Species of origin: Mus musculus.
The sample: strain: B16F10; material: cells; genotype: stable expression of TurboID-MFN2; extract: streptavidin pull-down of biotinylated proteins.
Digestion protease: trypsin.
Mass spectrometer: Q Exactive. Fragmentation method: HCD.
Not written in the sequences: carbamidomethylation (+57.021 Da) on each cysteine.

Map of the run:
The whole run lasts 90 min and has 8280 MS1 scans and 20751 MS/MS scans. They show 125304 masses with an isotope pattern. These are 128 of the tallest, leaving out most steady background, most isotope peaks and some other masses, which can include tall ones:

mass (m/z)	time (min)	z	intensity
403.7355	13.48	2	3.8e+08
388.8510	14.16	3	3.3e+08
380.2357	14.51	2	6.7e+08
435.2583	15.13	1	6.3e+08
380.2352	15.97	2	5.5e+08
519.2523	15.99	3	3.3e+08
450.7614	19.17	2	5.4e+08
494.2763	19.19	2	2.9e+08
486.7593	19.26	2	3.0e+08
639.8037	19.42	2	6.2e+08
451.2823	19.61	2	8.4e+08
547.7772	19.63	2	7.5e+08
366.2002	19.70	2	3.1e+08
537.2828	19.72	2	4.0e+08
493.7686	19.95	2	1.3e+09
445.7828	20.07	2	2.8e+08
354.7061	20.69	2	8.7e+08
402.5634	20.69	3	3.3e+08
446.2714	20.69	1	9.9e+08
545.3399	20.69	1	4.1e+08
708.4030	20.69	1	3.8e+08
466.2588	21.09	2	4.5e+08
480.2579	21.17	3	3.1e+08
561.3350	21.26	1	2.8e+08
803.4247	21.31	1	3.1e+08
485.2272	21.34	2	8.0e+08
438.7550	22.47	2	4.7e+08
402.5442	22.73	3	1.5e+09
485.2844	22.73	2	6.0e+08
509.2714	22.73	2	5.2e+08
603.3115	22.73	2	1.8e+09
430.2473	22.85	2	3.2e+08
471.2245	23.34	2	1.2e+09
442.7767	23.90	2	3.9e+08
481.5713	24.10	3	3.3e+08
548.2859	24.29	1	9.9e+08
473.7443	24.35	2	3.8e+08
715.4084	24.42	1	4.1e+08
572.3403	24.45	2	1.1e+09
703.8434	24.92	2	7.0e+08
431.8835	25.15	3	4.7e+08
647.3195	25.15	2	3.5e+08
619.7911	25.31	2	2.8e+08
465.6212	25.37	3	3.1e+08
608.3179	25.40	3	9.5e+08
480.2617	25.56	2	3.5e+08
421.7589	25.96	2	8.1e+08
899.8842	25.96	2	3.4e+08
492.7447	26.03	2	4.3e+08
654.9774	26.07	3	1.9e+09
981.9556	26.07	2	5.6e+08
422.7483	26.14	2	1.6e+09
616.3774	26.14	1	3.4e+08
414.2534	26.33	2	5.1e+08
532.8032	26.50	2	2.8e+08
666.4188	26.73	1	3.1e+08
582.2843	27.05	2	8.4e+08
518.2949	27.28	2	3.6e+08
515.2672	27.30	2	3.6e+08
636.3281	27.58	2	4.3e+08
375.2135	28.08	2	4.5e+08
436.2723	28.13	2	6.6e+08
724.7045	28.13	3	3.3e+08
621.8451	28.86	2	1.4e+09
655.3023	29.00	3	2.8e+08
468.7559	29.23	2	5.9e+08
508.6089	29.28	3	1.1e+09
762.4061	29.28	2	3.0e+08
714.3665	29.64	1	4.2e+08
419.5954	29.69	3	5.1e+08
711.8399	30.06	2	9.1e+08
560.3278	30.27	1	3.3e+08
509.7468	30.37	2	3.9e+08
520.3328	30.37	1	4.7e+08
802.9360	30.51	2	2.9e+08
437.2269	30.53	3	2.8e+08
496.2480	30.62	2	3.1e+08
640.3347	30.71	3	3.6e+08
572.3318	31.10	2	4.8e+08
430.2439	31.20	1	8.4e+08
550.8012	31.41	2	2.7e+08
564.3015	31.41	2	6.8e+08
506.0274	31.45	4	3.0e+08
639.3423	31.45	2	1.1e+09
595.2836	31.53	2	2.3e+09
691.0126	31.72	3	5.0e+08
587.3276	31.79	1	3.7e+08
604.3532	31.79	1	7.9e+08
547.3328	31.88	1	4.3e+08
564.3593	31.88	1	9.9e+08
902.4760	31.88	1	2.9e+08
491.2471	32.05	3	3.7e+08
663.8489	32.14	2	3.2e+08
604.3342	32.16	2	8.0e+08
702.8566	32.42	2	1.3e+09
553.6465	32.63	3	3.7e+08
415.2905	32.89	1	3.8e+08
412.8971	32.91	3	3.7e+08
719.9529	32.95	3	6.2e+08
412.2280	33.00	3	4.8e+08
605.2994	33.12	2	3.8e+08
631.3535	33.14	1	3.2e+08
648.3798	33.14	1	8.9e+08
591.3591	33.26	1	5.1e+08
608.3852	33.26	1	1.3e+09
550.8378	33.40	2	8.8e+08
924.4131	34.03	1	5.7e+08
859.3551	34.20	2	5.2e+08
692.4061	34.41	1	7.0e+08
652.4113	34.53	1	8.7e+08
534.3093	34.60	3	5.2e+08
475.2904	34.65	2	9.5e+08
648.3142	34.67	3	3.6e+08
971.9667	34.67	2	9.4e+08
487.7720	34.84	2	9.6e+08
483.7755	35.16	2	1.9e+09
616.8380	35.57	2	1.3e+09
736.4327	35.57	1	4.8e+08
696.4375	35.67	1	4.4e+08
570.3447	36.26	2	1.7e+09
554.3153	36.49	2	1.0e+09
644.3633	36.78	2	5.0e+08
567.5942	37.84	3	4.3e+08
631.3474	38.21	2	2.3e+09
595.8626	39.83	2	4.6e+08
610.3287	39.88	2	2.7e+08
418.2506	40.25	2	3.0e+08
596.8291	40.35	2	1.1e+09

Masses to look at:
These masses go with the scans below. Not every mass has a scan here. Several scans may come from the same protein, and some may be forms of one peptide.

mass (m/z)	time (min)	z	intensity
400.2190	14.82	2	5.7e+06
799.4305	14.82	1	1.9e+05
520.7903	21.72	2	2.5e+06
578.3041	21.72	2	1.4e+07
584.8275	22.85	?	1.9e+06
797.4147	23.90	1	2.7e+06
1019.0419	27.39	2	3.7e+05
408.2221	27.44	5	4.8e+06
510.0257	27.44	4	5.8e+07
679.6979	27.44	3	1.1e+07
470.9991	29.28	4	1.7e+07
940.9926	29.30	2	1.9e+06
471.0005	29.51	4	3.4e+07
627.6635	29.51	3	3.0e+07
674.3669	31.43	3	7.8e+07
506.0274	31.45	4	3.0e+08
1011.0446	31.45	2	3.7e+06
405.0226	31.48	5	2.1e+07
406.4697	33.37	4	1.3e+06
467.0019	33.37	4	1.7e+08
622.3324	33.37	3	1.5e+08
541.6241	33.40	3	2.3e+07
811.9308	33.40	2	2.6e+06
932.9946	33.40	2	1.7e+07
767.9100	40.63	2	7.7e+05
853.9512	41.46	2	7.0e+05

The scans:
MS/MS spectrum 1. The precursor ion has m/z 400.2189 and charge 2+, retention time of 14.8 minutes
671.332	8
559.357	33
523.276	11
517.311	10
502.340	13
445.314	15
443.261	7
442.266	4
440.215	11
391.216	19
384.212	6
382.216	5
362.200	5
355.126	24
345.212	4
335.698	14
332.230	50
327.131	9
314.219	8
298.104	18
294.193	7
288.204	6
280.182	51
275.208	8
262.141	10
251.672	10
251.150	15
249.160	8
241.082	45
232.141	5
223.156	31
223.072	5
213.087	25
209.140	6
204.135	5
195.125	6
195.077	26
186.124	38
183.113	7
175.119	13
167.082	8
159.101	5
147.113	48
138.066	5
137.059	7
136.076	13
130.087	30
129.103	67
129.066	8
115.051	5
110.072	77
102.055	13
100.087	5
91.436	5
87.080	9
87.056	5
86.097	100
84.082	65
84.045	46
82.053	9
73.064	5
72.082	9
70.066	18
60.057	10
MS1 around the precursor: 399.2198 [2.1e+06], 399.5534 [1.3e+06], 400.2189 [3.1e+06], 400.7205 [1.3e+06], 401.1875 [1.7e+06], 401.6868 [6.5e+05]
Hits:
1. (-17.03)-QEGGLGKK [0.99]
Protein: Kinectin (Ktn1, Q61595)
Fragment matches:
84.045,a1
84.082,imm(K-NH3)
86.097,imm(L/I)
87.056,int GG-CO
102.055,imm(E)
115.051,int GG
129.103,y1-H2O
130.087,y1-NH3
147.113,y1
186.124,int GK
213.087,a2
223.072,b2-H2O
241.082,b2
251.672,y5++
275.208,y2
280.182,y6++
298.104,b3
314.219,y3-H2O
327.131,a4
332.230,y3
335.698,y7-H2O++
355.126,b4
391.216,prec-H2O++
445.314,y4
502.340,y5
559.357,y6

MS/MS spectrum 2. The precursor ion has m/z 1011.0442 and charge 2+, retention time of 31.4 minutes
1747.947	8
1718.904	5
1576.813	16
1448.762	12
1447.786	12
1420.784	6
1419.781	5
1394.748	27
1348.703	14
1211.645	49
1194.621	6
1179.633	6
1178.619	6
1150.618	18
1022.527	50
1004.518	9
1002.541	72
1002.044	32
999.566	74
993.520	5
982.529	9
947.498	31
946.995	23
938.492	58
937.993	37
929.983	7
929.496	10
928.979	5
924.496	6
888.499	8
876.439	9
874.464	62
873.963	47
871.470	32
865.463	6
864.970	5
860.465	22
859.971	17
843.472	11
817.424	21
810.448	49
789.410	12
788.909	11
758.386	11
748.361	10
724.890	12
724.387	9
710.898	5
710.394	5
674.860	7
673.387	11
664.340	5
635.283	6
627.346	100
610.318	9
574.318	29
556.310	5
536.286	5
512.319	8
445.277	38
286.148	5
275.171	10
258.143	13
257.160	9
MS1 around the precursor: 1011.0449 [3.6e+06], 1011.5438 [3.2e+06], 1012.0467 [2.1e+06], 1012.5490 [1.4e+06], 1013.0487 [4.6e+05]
Hits:
1. REIIDMIKPDHVEGIQK [0.99]
Protein: Kinectin (Ktn1, Q61595)
Fragment matches:
257.160,y2-H2O
258.143,y2-NH3
275.171,y2
286.148,b2
445.277,y4
512.319,b4
556.310,y5-H2O
574.318,y5
610.318,b5-NH3
627.346,b5
635.283,int PDHVEG
673.387,y6
674.860,b11++
724.387,b12++
724.890,b12++ isotope
758.386,b6
788.909,b13++
789.410,b13++ isotope
810.448,y7
817.424,b14++
843.472,a7
871.470,b7
873.963,b15++
874.464,b15++ isotope
928.979,b16-H2O++
937.993,b16++
938.492,b16++ isotope
982.529,b8-NH3
999.566,b8
1002.044,prec-H2O++
1002.541,prec-NH3++
1004.518,y9-H2O
1022.527,y9
1150.618,y10
1194.621,b10-NH3
1211.645,b10
1348.703,b11
1394.748,y12
1576.813,b13
1718.904,y15-NH3

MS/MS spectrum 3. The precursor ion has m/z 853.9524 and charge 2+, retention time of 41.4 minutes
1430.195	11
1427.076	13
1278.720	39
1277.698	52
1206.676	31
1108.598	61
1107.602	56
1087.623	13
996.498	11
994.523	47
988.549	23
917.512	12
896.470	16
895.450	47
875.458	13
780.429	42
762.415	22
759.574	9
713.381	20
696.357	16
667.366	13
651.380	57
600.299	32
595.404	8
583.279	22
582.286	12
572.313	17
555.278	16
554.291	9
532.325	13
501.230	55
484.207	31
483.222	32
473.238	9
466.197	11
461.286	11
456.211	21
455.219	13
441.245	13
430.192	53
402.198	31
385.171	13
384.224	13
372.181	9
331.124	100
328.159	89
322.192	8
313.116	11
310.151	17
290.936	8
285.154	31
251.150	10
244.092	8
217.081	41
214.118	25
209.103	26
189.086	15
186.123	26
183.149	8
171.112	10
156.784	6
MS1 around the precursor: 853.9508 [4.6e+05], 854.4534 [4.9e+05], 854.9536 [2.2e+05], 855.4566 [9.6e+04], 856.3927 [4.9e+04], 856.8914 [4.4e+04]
Hits:
1. SENVAVLVDEPLIHAT [0.99]
Protein: Kinectin (Ktn1, Q61595)
Fragment matches:
171.112,int VA
186.123,int NV-CO
189.086,a2
209.103,int HA
214.118,int NV
217.081,b2
244.092,int EN
251.150,int IH
285.154,int NVA
310.151,y3-H2O
313.116,b3-H2O
328.159,y3
331.124,b3
384.224,int NVAV
402.198,a4
430.192,b4
441.245,y4
461.286,int PLIH
473.238,a5
483.222,b5-H2O
484.207,b5-NH3
501.230,b5
532.325,int PLIHA
582.286,b6-H2O
600.299,b6
651.380,y6
696.357,b7-NH3
713.381,b7
762.415,y7-H2O
780.429,y7
895.450,y8
994.523,y9
1107.602,y10
1108.598,y10 isotope
1206.676,y11
1277.698,y12

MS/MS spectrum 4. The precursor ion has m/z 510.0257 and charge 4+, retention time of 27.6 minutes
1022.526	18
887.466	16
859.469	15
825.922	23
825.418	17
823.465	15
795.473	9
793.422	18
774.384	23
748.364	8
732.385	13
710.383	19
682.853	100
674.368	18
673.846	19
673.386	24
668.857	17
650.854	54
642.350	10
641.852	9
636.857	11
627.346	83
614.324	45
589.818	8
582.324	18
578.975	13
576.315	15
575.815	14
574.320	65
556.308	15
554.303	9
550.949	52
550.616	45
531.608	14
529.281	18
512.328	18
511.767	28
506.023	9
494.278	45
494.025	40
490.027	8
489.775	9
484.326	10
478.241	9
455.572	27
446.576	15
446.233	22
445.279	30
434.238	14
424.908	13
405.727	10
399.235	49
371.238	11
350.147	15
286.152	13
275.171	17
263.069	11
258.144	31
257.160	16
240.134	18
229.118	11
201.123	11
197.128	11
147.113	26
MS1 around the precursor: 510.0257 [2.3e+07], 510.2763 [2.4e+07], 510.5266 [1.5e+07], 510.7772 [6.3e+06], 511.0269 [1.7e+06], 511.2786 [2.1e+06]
Against scan 2, the neutral mass is about 16.00 Da heavier. Recurring here: that scan's b2, b5, y2, y4, y5, y6 and y9. Shifted by that mass, divided by the ion's charge: that scan's b6 to 774.384, b7 to 887.466, b11++ to 682.853, b12++ to 732.385, b14++ to 825.418.
Hits:
1. REIIDM(+15.99)IKPDHVEGIQK [0.99]
Protein: Kinectin (Ktn1, Q61595)
Fragment matches:
147.113,y1
201.123,int ID-CO
229.118,int ID
257.160,y2-H2O
258.144,y2-NH3
263.069,int DM(+15.99)
275.171,y2
286.152,b2
350.147,int PDH
371.238,a3
399.235,b3
405.727,y7++
445.279,y4
455.572,b11+++
478.241,int KPDH
494.025,prec-CH4SO++++
494.278,prec-CH4SO++++ isotope
511.767,y9++
531.608,b13+++
550.616,b14+++
550.949,b14+++ isotope
556.308,y5-H2O
574.320,y5
575.815,y10++
576.315,y10++ isotope
614.324,b10++
627.346,b5
673.386,y6
673.846,b11-H2O++
682.853,b11++
710.383,b6-CH4SO
732.385,b12++
774.384,b6
793.422,y7-NH3
823.465,b7-CH4SO
825.418,b14++
825.922,b14++ isotope
859.469,a7
887.466,b7
1022.526,y9

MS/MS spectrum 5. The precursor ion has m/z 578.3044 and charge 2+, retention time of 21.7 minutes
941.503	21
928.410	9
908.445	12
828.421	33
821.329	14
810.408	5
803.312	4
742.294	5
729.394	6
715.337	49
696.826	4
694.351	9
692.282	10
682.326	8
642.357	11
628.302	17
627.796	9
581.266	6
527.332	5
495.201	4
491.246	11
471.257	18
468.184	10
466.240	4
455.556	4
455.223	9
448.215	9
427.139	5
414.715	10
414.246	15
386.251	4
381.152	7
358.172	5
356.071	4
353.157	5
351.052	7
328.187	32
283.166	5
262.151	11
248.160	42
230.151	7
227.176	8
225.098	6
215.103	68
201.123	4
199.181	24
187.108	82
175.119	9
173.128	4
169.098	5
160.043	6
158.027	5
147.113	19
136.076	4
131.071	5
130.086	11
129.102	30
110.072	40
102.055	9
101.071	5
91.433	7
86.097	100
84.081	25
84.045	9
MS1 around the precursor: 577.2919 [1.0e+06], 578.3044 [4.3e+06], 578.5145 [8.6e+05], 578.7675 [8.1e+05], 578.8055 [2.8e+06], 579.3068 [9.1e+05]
Hits:
1. DVLLSHQDTK [0.99]
Protein: Kinectin (Ktn1, Q61595)
Fragment matches:
84.045,imm(Q-NH3)
84.081,imm(K-NH3)
86.097,imm(L/I)
101.071,imm(Q)
110.072,imm(H)
129.102,y1-H2O
130.086,y1-NH3
147.113,y1
173.128,int LS-CO
187.108,a2
199.181,int LL-CO
201.123,int LS
215.103,b2
225.098,int SH
227.176,int LL
230.151,y2-H2O
248.160,y2
328.187,b3
353.157,int SHQ
358.172,y6++
381.152,int HQD
414.715,y7++
466.240,int LSHQ
468.184,int SHQD
471.257,y8++
491.246,y4
628.302,y5
715.337,y6
810.408,y7-H2O
828.421,y7
908.445,b8
941.503,y8

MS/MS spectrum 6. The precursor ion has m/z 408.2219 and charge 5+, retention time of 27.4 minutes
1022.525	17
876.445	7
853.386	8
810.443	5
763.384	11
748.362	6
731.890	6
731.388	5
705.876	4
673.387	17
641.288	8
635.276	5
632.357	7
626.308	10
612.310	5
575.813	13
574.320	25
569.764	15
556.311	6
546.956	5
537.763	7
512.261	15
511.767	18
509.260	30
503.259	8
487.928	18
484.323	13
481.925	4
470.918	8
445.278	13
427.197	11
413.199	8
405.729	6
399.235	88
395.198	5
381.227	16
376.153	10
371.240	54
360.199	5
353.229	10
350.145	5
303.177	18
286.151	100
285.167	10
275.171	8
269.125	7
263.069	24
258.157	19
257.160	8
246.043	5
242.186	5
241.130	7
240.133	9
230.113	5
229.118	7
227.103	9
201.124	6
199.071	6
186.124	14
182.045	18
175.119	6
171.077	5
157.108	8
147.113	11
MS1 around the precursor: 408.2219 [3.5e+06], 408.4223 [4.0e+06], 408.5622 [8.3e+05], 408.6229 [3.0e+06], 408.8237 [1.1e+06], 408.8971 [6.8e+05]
The same neutral mass as scan 4, at another charge and at about the same time. Shared peaks include scan 4's y2, y4, y5, y6, y7++, y9, y9++ and y10++.
Hits:
1. REIIDM(+15.99)IKPDHVEGIQK [0.99]
Protein: Kinectin (Ktn1, Q61595)
Fragment matches:
147.113,y1
201.124,int ID-CO
229.118,int ID
242.186,int IK
257.160,y2-H2O
258.157,a2
263.069,int DM(+15.99)
269.125,b2-NH3
275.171,y2
286.151,b2
350.145,int PDH
371.240,a3
376.153,int IDM(+15.99)
381.227,b3-H2O
399.235,b3
405.729,y7++
445.278,y4
470.918,y12+++
509.260,y13+++
511.767,y9++
546.956,y14+++
556.311,y5-H2O
574.320,y5
575.813,y10++
632.357,y11++
635.276,int PDHVEG
673.387,y6
705.876,y12++
731.388,y13-CH4SO++
731.890,y13-CH4SO++ isotope
763.384,y13++
810.443,y7
1022.525,y9

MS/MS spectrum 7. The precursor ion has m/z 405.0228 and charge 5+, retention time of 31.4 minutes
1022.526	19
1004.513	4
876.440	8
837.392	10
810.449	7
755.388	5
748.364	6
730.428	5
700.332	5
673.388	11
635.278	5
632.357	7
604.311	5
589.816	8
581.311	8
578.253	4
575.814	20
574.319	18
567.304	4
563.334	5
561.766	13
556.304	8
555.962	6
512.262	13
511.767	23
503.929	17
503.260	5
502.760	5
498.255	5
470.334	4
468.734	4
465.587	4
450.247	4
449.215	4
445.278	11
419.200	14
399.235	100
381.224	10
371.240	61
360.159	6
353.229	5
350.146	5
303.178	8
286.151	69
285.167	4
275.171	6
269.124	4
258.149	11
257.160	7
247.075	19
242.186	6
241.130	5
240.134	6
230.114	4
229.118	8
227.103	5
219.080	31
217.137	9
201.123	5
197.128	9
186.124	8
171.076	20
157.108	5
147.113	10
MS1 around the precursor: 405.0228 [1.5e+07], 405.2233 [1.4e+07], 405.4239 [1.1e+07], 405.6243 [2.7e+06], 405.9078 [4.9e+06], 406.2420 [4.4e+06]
The same neutral mass as scan 2, at another charge and at about the same time. The peaks in common include scan 2's b2, y2, y4, y5, y6, y7 and y9.
Hits:
1. REIIDMIKPDHVEGIQK [0.99]
Protein: Kinectin (Ktn1, Q61595)
Fragment matches:
147.113,y1
201.123,int ID-CO
219.080,int DM-CO
229.118,int ID
242.186,int IK
247.075,int DM
257.160,y2-H2O
269.124,b2-NH3
275.171,y2
286.151,b2
350.146,int PDH
360.159,int IDM
371.240,a3
381.224,b3-H2O
399.235,b3
445.278,y4
449.215,int PDHV
465.587,y12+++
502.760,y9-H2O++
503.260,y9-H2O++ isotope
503.929,y13+++
511.767,y9++
556.304,y5-H2O
567.304,y10-NH3++
574.319,y5
575.814,y10++
578.253,int PDHVE
632.357,y11++
635.278,int PDHVEG
673.388,y6
755.388,y13++
810.449,y7
1004.513,y9-H2O
1022.526,y9

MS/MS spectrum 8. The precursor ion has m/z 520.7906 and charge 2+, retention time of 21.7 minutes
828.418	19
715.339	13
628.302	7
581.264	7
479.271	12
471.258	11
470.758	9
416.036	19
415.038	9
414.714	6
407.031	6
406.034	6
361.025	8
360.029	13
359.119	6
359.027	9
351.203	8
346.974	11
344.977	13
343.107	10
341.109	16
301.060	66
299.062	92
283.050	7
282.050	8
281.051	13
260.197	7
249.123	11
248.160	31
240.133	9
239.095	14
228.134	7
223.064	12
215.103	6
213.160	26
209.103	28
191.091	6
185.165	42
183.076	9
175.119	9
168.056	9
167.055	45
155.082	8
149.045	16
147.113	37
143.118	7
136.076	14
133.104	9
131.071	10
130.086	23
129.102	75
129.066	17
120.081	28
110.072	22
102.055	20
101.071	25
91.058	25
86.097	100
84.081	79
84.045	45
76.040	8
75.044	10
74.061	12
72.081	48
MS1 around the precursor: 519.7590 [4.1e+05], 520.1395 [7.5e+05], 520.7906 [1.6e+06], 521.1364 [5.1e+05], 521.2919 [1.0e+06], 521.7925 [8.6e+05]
Against scan 5, the neutral mass is about 115.03 Da lighter. The two peak together, so the shorter may have broken off the longer in the ion source. Recurring here: scan 5's y1, y2, y5, y6, y7, y7++ and y8++. Shifted by that mass: scan 5's b3 to 213.160 (b2 here).
Hits:
1. VLLSHQDTK [0.99]
Protein: Kinectin (Ktn1, Q61595)
Fragment matches:
72.081,imm(V)
74.061,imm(T)
84.045,imm(Q-NH3)
84.081,imm(K-NH3)
86.097,imm(L/I)
101.071,imm(Q)
110.072,imm(H)
129.102,y1-H2O
130.086,y1-NH3
147.113,y1
185.165,a2
213.160,b2
248.160,y2
414.714,y7++
471.258,y8++
628.302,y5
715.339,y6
828.418,y7

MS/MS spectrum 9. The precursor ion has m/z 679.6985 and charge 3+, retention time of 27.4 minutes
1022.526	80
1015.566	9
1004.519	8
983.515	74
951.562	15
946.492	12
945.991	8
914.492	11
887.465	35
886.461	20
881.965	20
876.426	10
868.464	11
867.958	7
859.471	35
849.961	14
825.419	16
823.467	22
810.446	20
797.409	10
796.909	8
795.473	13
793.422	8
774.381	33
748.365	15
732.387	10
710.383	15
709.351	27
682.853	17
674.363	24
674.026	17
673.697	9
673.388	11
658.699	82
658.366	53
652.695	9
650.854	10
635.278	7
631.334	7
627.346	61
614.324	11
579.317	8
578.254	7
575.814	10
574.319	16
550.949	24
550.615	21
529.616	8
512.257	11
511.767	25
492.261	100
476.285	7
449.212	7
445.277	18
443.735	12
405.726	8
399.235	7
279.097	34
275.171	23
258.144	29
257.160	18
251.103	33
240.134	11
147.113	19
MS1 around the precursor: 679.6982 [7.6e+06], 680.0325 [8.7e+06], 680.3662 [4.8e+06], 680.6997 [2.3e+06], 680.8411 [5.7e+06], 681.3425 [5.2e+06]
The same neutral mass as scan 4, at another charge and at about the same time. The peaks in common include that scan's y2, y4, y5, y6, y7++, y9, y9++ and y10++.
Hits:
1. REIIDM(+15.99)IKPDHVEGIQK [0.99]
Protein: Kinectin (Ktn1, Q61595)
Fragment matches:
147.113,y1
257.160,y2-H2O
258.144,y2-NH3
275.171,y2
399.235,b3
405.726,y7++
445.277,y4
449.212,int PDHV
511.767,y9++
574.319,y5
575.814,y10++
578.254,int PDHVE
614.324,b10++
627.346,b5
635.278,int PDHVEG
658.366,prec-CH4SO+++
658.699,prec-CH4SO+++ isotope
673.388,y6
673.697,prec-H2O+++
674.026,prec-NH3+++
674.363,prec-NH3+++ isotope
682.853,b11++
710.383,b6-CH4SO
732.387,b12++
774.381,b6
793.422,y7-NH3
796.909,b13++
797.409,b13++ isotope
810.446,y7
823.467,b7-CH4SO
825.419,b14++
859.471,a7
867.958,y15-NH3++
868.464,y15-NH3++ isotope
881.965,b15++
887.465,b7
945.991,b16++
946.492,b16++ isotope
951.562,b8-CH4SO
1004.519,y9-H2O
1015.566,b8
1022.526,y9

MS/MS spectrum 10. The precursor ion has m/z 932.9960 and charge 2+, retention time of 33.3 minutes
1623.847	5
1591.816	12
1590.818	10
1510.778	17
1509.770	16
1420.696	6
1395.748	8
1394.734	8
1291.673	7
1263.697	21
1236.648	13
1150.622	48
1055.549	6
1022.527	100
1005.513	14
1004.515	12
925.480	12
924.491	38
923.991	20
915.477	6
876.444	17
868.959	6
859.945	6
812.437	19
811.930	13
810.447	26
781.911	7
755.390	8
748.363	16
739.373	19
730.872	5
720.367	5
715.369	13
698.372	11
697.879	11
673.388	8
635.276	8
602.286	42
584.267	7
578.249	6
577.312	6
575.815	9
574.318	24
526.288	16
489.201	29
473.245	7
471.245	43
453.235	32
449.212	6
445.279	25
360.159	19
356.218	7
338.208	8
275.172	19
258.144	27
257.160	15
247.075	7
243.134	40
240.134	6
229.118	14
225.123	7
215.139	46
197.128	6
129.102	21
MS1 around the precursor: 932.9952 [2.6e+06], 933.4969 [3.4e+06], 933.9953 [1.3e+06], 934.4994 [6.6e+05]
Compared with scan 2, the neutral mass is about 156.10 Da lighter. Shared peaks include that scan's y2, y4, y5, y6, y7, y9, y10 and y12. Moved by the same mass: scan 2's b4 to 356.218 (b3 here), b5 to 471.245 (b4 here), b6 to 602.286 (b5 here), b7 to 715.369 (b6 here), b10 to 1055.549 (b9 here).
Hits:
1. EIIDMIKPDHVEGIQK [0.99]
Protein: Kinectin (Ktn1, Q61595)
Fragment matches:
129.102,y1-H2O
215.139,a2
225.123,b2-H2O
229.118,int ID
243.134,b2
247.075,int DM
257.160,y2-H2O
258.144,y2-NH3
275.172,y2
338.208,b3-H2O
356.218,b3
360.159,int IDM
445.279,y4
449.212,int PDHV
453.235,b4-H2O
471.245,b4
473.245,int IIDM
574.318,y5
575.815,y10++
602.286,b5
635.276,int PDHVEG
673.388,y6
697.879,y12++
715.369,b6
739.373,b13++
755.390,y13++
810.447,y7
811.930,y14++
812.437,y14++ isotope
859.945,b15++
923.991,prec-H2O++
924.491,prec-NH3++
925.480,y8
1004.515,y9-H2O
1005.513,y9-H2O isotope
1022.527,y9
1055.549,b9
1150.622,y10
1263.697,y11
1291.673,b11
1394.734,y12
1395.748,y12 isotope
1509.770,y13
1510.778,y13 isotope
1590.818,b14
1591.816,b14 isotope

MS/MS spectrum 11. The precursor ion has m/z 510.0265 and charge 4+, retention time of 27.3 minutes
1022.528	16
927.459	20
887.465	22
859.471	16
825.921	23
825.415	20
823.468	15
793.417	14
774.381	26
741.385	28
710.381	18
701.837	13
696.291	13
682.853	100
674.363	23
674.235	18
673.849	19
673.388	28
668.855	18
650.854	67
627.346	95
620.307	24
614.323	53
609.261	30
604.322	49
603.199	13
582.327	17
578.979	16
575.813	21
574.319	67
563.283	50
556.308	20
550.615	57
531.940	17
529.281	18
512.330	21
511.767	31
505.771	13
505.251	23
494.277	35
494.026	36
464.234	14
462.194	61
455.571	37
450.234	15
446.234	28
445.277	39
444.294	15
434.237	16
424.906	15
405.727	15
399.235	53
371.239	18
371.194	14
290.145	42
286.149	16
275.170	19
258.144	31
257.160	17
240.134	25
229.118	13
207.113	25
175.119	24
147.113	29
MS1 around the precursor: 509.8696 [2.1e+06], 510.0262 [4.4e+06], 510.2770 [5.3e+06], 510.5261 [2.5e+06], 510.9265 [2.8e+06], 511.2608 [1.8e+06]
Same precursor as scan 4 and at about the same time. The peaks in common include that scan's y2, y4, y5, y6, y7++, y9, y9++ and y10++.
Hits:
1. REIIDM(+15.99)IKPDHVEGIQK [0.99]
Protein: Kinectin (Ktn1, Q61595)
Fragment matches:
147.113,y1
229.118,int ID
257.160,y2-H2O
258.144,y2-NH3
275.170,y2
286.149,b2
371.239,a3
399.235,b3
405.727,y7++
445.277,y4
455.571,b11+++
494.026,prec-CH4SO++++
494.277,prec-CH4SO++++ isotope
505.771,prec-NH3++++
511.767,y9++
550.615,b14+++
556.308,y5-H2O
574.319,y5
575.813,y10++
614.323,b10++
627.346,b5
673.388,y6
673.849,b11-H2O++
682.853,b11++
710.381,b6-CH4SO
774.381,b6
793.417,y7-NH3
823.468,b7-CH4SO
825.415,b14++
825.921,b14++ isotope
859.471,a7
887.465,b7
1022.528,y9
Likely interfering peptide: KYNPTWHCIVGR (3+, m/z 510.93): y1 175.119, y4 444.294, y5 604.322, y6 741.385, y7 927.459

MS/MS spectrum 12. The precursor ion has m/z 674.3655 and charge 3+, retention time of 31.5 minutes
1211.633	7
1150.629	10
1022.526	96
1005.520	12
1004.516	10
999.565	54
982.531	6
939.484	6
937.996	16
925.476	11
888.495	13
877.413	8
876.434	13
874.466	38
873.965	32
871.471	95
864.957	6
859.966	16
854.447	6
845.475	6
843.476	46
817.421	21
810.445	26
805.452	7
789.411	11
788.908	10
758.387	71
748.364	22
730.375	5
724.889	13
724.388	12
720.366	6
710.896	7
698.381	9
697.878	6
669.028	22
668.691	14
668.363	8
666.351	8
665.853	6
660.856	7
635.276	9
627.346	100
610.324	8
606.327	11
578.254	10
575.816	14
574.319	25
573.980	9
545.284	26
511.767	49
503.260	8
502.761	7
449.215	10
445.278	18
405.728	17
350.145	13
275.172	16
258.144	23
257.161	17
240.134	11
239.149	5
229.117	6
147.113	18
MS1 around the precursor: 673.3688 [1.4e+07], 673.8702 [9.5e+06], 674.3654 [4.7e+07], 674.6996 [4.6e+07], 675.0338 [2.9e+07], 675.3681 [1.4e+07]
Same neutral mass as scan 2, at another charge and at about the same time. Recurring here: that scan's b15++, b16++, y2, y4, y5, y7, y9 and y10.
Hits:
1. REIIDMIKPDHVEGIQK [0.99]
Protein: Kinectin (Ktn1, Q61595)
Fragment matches:
147.113,y1
229.117,int ID
257.161,y2-H2O
258.144,y2-NH3
275.172,y2
350.145,int PDH
405.728,y7++
445.278,y4
449.215,int PDHV
502.761,y9-H2O++
503.260,y9-H2O++ isotope
511.767,y9++
574.319,y5
575.816,y10++
578.254,int PDHVE
606.327,b10++
610.324,b5-NH3
627.346,b5
635.276,int PDHVEG
665.853,b11-H2O++
666.351,b11-H2O++ isotope
668.363,prec-H2O+++
668.691,prec-NH3+++
669.028,prec-NH3+++ isotope
697.878,y12++
698.381,y12++ isotope
724.388,b12++
724.889,b12++ isotope
758.387,b6
788.908,b13++
789.411,b13++ isotope
810.445,y7
817.421,b14++
843.476,a7
854.447,b7-NH3
859.966,y15-NH3++
864.957,b15-H2O++
871.471,b7
873.965,b15++
874.466,b15++ isotope
925.476,y8
937.996,b16++
982.531,b8-NH3
999.565,b8
1004.516,y9-H2O
1005.520,y9-H2O isotope
1022.526,y9
1150.629,y10

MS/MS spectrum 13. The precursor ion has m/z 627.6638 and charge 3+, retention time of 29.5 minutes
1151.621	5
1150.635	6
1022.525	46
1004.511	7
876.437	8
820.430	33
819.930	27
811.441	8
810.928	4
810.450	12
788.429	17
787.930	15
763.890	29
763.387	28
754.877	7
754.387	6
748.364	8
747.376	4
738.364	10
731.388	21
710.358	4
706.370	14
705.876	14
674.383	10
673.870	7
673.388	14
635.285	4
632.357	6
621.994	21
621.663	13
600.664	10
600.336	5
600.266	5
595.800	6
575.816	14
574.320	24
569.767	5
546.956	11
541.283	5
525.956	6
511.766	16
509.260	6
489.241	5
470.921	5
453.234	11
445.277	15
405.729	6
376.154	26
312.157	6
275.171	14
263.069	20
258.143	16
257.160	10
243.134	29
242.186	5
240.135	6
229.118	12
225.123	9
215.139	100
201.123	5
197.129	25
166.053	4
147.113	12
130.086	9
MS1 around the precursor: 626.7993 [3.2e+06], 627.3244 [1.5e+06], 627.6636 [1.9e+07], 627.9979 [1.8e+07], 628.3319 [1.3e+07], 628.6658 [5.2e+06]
Against scan 10, this peptide measures about 15.99 Da heavier. The peaks in common include that scan's b2, y2, y4, y5, y6, y7, y9 and y10++. Shifted by that mass, divided by the ion's charge: scan 10's b13++ to 747.376, y12++ to 705.876, y13++ to 763.387, y14++ to 819.930.
Hits:
1. EIIDM(+15.99)IKPDHVEGIQK [0.99]
Protein: Kinectin (Ktn1, Q61595)
Fragment matches:
130.086,y1-NH3
147.113,y1
201.123,int ID-CO
215.139,a2
225.123,b2-H2O
229.118,int ID
242.186,int IK
243.134,b2
257.160,y2-H2O
258.143,y2-NH3
263.069,int DM(+15.99)
275.171,y2
376.154,int IDM(+15.99)
405.729,y7++
445.277,y4
453.234,b4-H2O
489.241,int IIDM(+15.99)
509.260,y13+++
511.766,y9++
546.956,y14+++
574.320,y5
575.816,y10++
595.800,b10-H2O++
600.266,b5-H2O
621.663,prec-H2O+++
621.994,prec-NH3+++
632.357,y11++
673.388,y6
673.870,y12-CH4SO++
705.876,y12++
731.388,y13-CH4SO++
738.364,b13-H2O++
747.376,b13++
754.387,y13-H2O++
754.877,y13-NH3++
763.387,y13++
763.890,y13++ isotope
787.930,y14-CH4SO++
788.429,y14-CH4SO++ isotope
810.450,y7
810.928,y14-H2O++
819.930,y14++
820.430,y14++ isotope
1004.511,y9-H2O
1022.525,y9

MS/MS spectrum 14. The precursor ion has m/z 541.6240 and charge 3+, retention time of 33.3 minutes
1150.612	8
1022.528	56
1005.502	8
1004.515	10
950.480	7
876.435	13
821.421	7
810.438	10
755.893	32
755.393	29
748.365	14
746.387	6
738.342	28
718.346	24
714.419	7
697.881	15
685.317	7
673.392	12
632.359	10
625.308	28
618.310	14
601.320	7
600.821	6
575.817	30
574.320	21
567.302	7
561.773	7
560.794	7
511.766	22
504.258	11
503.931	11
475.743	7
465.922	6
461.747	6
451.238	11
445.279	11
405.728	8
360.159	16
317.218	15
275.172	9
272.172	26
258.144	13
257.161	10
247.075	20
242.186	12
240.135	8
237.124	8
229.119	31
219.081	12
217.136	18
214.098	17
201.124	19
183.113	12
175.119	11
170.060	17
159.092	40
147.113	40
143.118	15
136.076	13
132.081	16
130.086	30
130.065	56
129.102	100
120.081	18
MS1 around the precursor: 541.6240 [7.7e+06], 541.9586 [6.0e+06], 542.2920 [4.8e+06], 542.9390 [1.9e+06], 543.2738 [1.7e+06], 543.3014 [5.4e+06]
Relative to scan 10, the neutral mass is about 242.13 Da lighter. The two peak together, so the shorter may have broken off the longer in the ion source. Shared peaks include scan 10's y4, y5, y6, y9, y10, y10++, y12++ and y13++. Moved by the same mass, divided by the ion's charge: scan 10's b4 to 229.119 (b2 here), b5 to 360.159 (b3 here), b13++ to 618.310 (b11++ here).
Hits:
1. IDMIKPDHVEGIQK [0.99]
Protein: Kinectin (Ktn1, Q61595)
Fragment matches:
129.102,y1-H2O
130.086,y1-NH3
147.113,y1
201.124,a2
219.081,int DM-CO
229.119,b2
242.186,int IK
247.075,int DM
257.161,y2-H2O
258.144,y2-NH3
275.172,y2
360.159,b3
405.728,y7++
445.279,y4
475.743,b8++
503.931,y13+++
511.766,y9++
567.302,y10-NH3++
574.320,y5
575.817,y10++
618.310,b11++
632.359,y11++
673.392,y6
697.881,y12++
746.387,y13-H2O++
755.393,y13++
755.893,y13++ isotope
950.480,b8
1004.515,y9-H2O
1005.502,y9-NH3
1022.528,y9
1150.612,y10

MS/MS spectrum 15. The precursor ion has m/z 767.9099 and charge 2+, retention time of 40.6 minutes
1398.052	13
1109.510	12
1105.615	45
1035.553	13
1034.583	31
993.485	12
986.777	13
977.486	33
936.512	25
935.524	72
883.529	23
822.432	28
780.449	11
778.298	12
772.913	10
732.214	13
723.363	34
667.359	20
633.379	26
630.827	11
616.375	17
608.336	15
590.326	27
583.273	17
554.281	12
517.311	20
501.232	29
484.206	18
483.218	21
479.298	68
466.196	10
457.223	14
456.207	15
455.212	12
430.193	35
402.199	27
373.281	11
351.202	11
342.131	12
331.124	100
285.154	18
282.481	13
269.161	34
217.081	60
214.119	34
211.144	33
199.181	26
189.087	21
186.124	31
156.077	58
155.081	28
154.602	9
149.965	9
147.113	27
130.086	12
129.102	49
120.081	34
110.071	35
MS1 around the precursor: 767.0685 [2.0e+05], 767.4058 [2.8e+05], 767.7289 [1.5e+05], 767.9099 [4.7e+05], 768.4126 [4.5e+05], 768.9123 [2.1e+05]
Compared with scan 3, this peptide measures about 172.09 Da lighter. Shared peaks include scan 3's b2, b3, b4 and b5. Moved by the same mass: scan 3's y3 to 156.077 (y1 here), y4 to 269.161 (y2 here), y6 to 479.298 (y4 here), y7 to 608.336 (y5 here), y8 to 723.363 (y6 here).
Hits:
1. SENVAVLVDEPLIH [0.99]
Protein: Kinectin (Ktn1, Q61595)
Fragment matches:
110.071,imm(H)
156.077,y1
186.124,int NV-CO
189.087,a2
211.144,int PL
214.119,int NV
217.081,b2
269.161,y2
285.154,int NVA
331.124,b3
342.131,int DEP
402.199,a4
430.193,b4
455.212,int DEPL
479.298,y4
483.218,b5-H2O
484.206,b5-NH3
501.232,b5
583.273,b6-NH3
590.326,y5-H2O
608.336,y5
723.363,y6
822.432,y7
935.524,y8
1034.583,y9
1105.615,y10

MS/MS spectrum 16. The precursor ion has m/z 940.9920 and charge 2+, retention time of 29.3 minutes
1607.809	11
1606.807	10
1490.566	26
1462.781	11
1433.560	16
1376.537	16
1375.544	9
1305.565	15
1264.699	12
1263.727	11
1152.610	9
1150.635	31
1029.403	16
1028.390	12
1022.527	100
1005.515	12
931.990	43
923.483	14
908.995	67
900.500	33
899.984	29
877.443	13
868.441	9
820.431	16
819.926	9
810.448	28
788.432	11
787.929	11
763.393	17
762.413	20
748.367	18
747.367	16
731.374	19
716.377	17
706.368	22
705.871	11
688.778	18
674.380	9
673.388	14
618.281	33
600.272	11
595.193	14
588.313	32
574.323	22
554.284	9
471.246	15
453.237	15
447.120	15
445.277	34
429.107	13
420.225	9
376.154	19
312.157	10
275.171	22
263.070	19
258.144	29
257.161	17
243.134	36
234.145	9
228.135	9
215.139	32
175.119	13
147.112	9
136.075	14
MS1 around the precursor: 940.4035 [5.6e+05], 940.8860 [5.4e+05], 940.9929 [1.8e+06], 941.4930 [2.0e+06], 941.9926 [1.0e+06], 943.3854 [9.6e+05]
Same neutral mass as scan 13, in a different charge state and at about the same time. The peaks in common include that scan's y4, y5, y6, y7, y9, y12++, y13++ and y14++.
Hits:
1. EIIDM(+15.99)IKPDHVEGIQK [0.99]
Protein: Kinectin (Ktn1, Q61595)
Fragment matches:
147.112,y1
215.139,a2
243.134,b2
257.161,y2-H2O
258.144,y2-NH3
263.070,int DM(+15.99)
275.171,y2
376.154,int IDM(+15.99)
445.277,y4
453.237,b4-H2O
471.246,b4
554.284,b5-CH4SO
574.323,y5
600.272,b5-H2O
618.281,b5
673.388,y6
705.871,y12++
731.374,b6
747.367,b13++
763.393,y13++
787.929,y14-CH4SO++
788.432,y14-CH4SO++ isotope
810.448,y7
819.926,y14++
820.431,y14++ isotope
908.995,prec-CH4SO++
931.990,prec-H2O++
1005.515,y9-NH3
1022.527,y9
1150.635,y10
1263.727,y11
1606.807,b14
1607.809,b14 isotope

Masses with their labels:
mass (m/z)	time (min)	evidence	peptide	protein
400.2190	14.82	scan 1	(-17.03)-QEGGLGKK	Ktn1
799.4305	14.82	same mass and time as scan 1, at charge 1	(-17.03)-QEGGLGKK	Ktn1
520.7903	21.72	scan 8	VLLSHQDTK	Ktn1
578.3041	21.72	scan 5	DVLLSHQDTK	Ktn1
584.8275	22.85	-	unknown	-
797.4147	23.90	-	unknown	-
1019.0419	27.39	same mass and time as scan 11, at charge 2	REIIDM(+15.99)IKPDHVEGIQK	Ktn1
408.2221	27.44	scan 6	REIIDM(+15.99)IKPDHVEGIQK	Ktn1
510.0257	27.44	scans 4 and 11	REIIDM(+15.99)IKPDHVEGIQK	Ktn1
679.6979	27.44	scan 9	REIIDM(+15.99)IKPDHVEGIQK	Ktn1
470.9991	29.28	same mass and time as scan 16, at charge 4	EIIDM(+15.99)IKPDHVEGIQK	Ktn1
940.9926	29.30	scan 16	EIIDM(+15.99)IKPDHVEGIQK	Ktn1
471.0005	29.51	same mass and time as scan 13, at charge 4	EIIDM(+15.99)IKPDHVEGIQK	Ktn1
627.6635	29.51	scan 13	EIIDM(+15.99)IKPDHVEGIQK	Ktn1
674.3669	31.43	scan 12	REIIDMIKPDHVEGIQK	Ktn1
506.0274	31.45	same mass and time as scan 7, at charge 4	REIIDMIKPDHVEGIQK	Ktn1
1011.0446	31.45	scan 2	REIIDMIKPDHVEGIQK	Ktn1
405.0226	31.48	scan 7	REIIDMIKPDHVEGIQK	Ktn1
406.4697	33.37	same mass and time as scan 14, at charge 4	IDMIKPDHVEGIQK	Ktn1
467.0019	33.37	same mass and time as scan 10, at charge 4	EIIDMIKPDHVEGIQK	Ktn1
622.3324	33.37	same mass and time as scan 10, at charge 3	EIIDMIKPDHVEGIQK	Ktn1
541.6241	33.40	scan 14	IDMIKPDHVEGIQK	Ktn1
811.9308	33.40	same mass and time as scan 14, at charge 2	IDMIKPDHVEGIQK	Ktn1
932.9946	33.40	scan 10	EIIDMIKPDHVEGIQK	Ktn1
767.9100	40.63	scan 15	SENVAVLVDEPLIH	Ktn1
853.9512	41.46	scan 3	SENVAVLVDEPLIHAT	Ktn1

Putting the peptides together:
- Scans 1, 2, 3, 4, 5, 6, 7, 8, 9, 10, 11, 12, 13, 14, 15 and 16: 8 peptides of Kinectin (Ktn1, Q61595). These scans cover residues 194-211, 220-235 and 252-268 of its 1327 residues.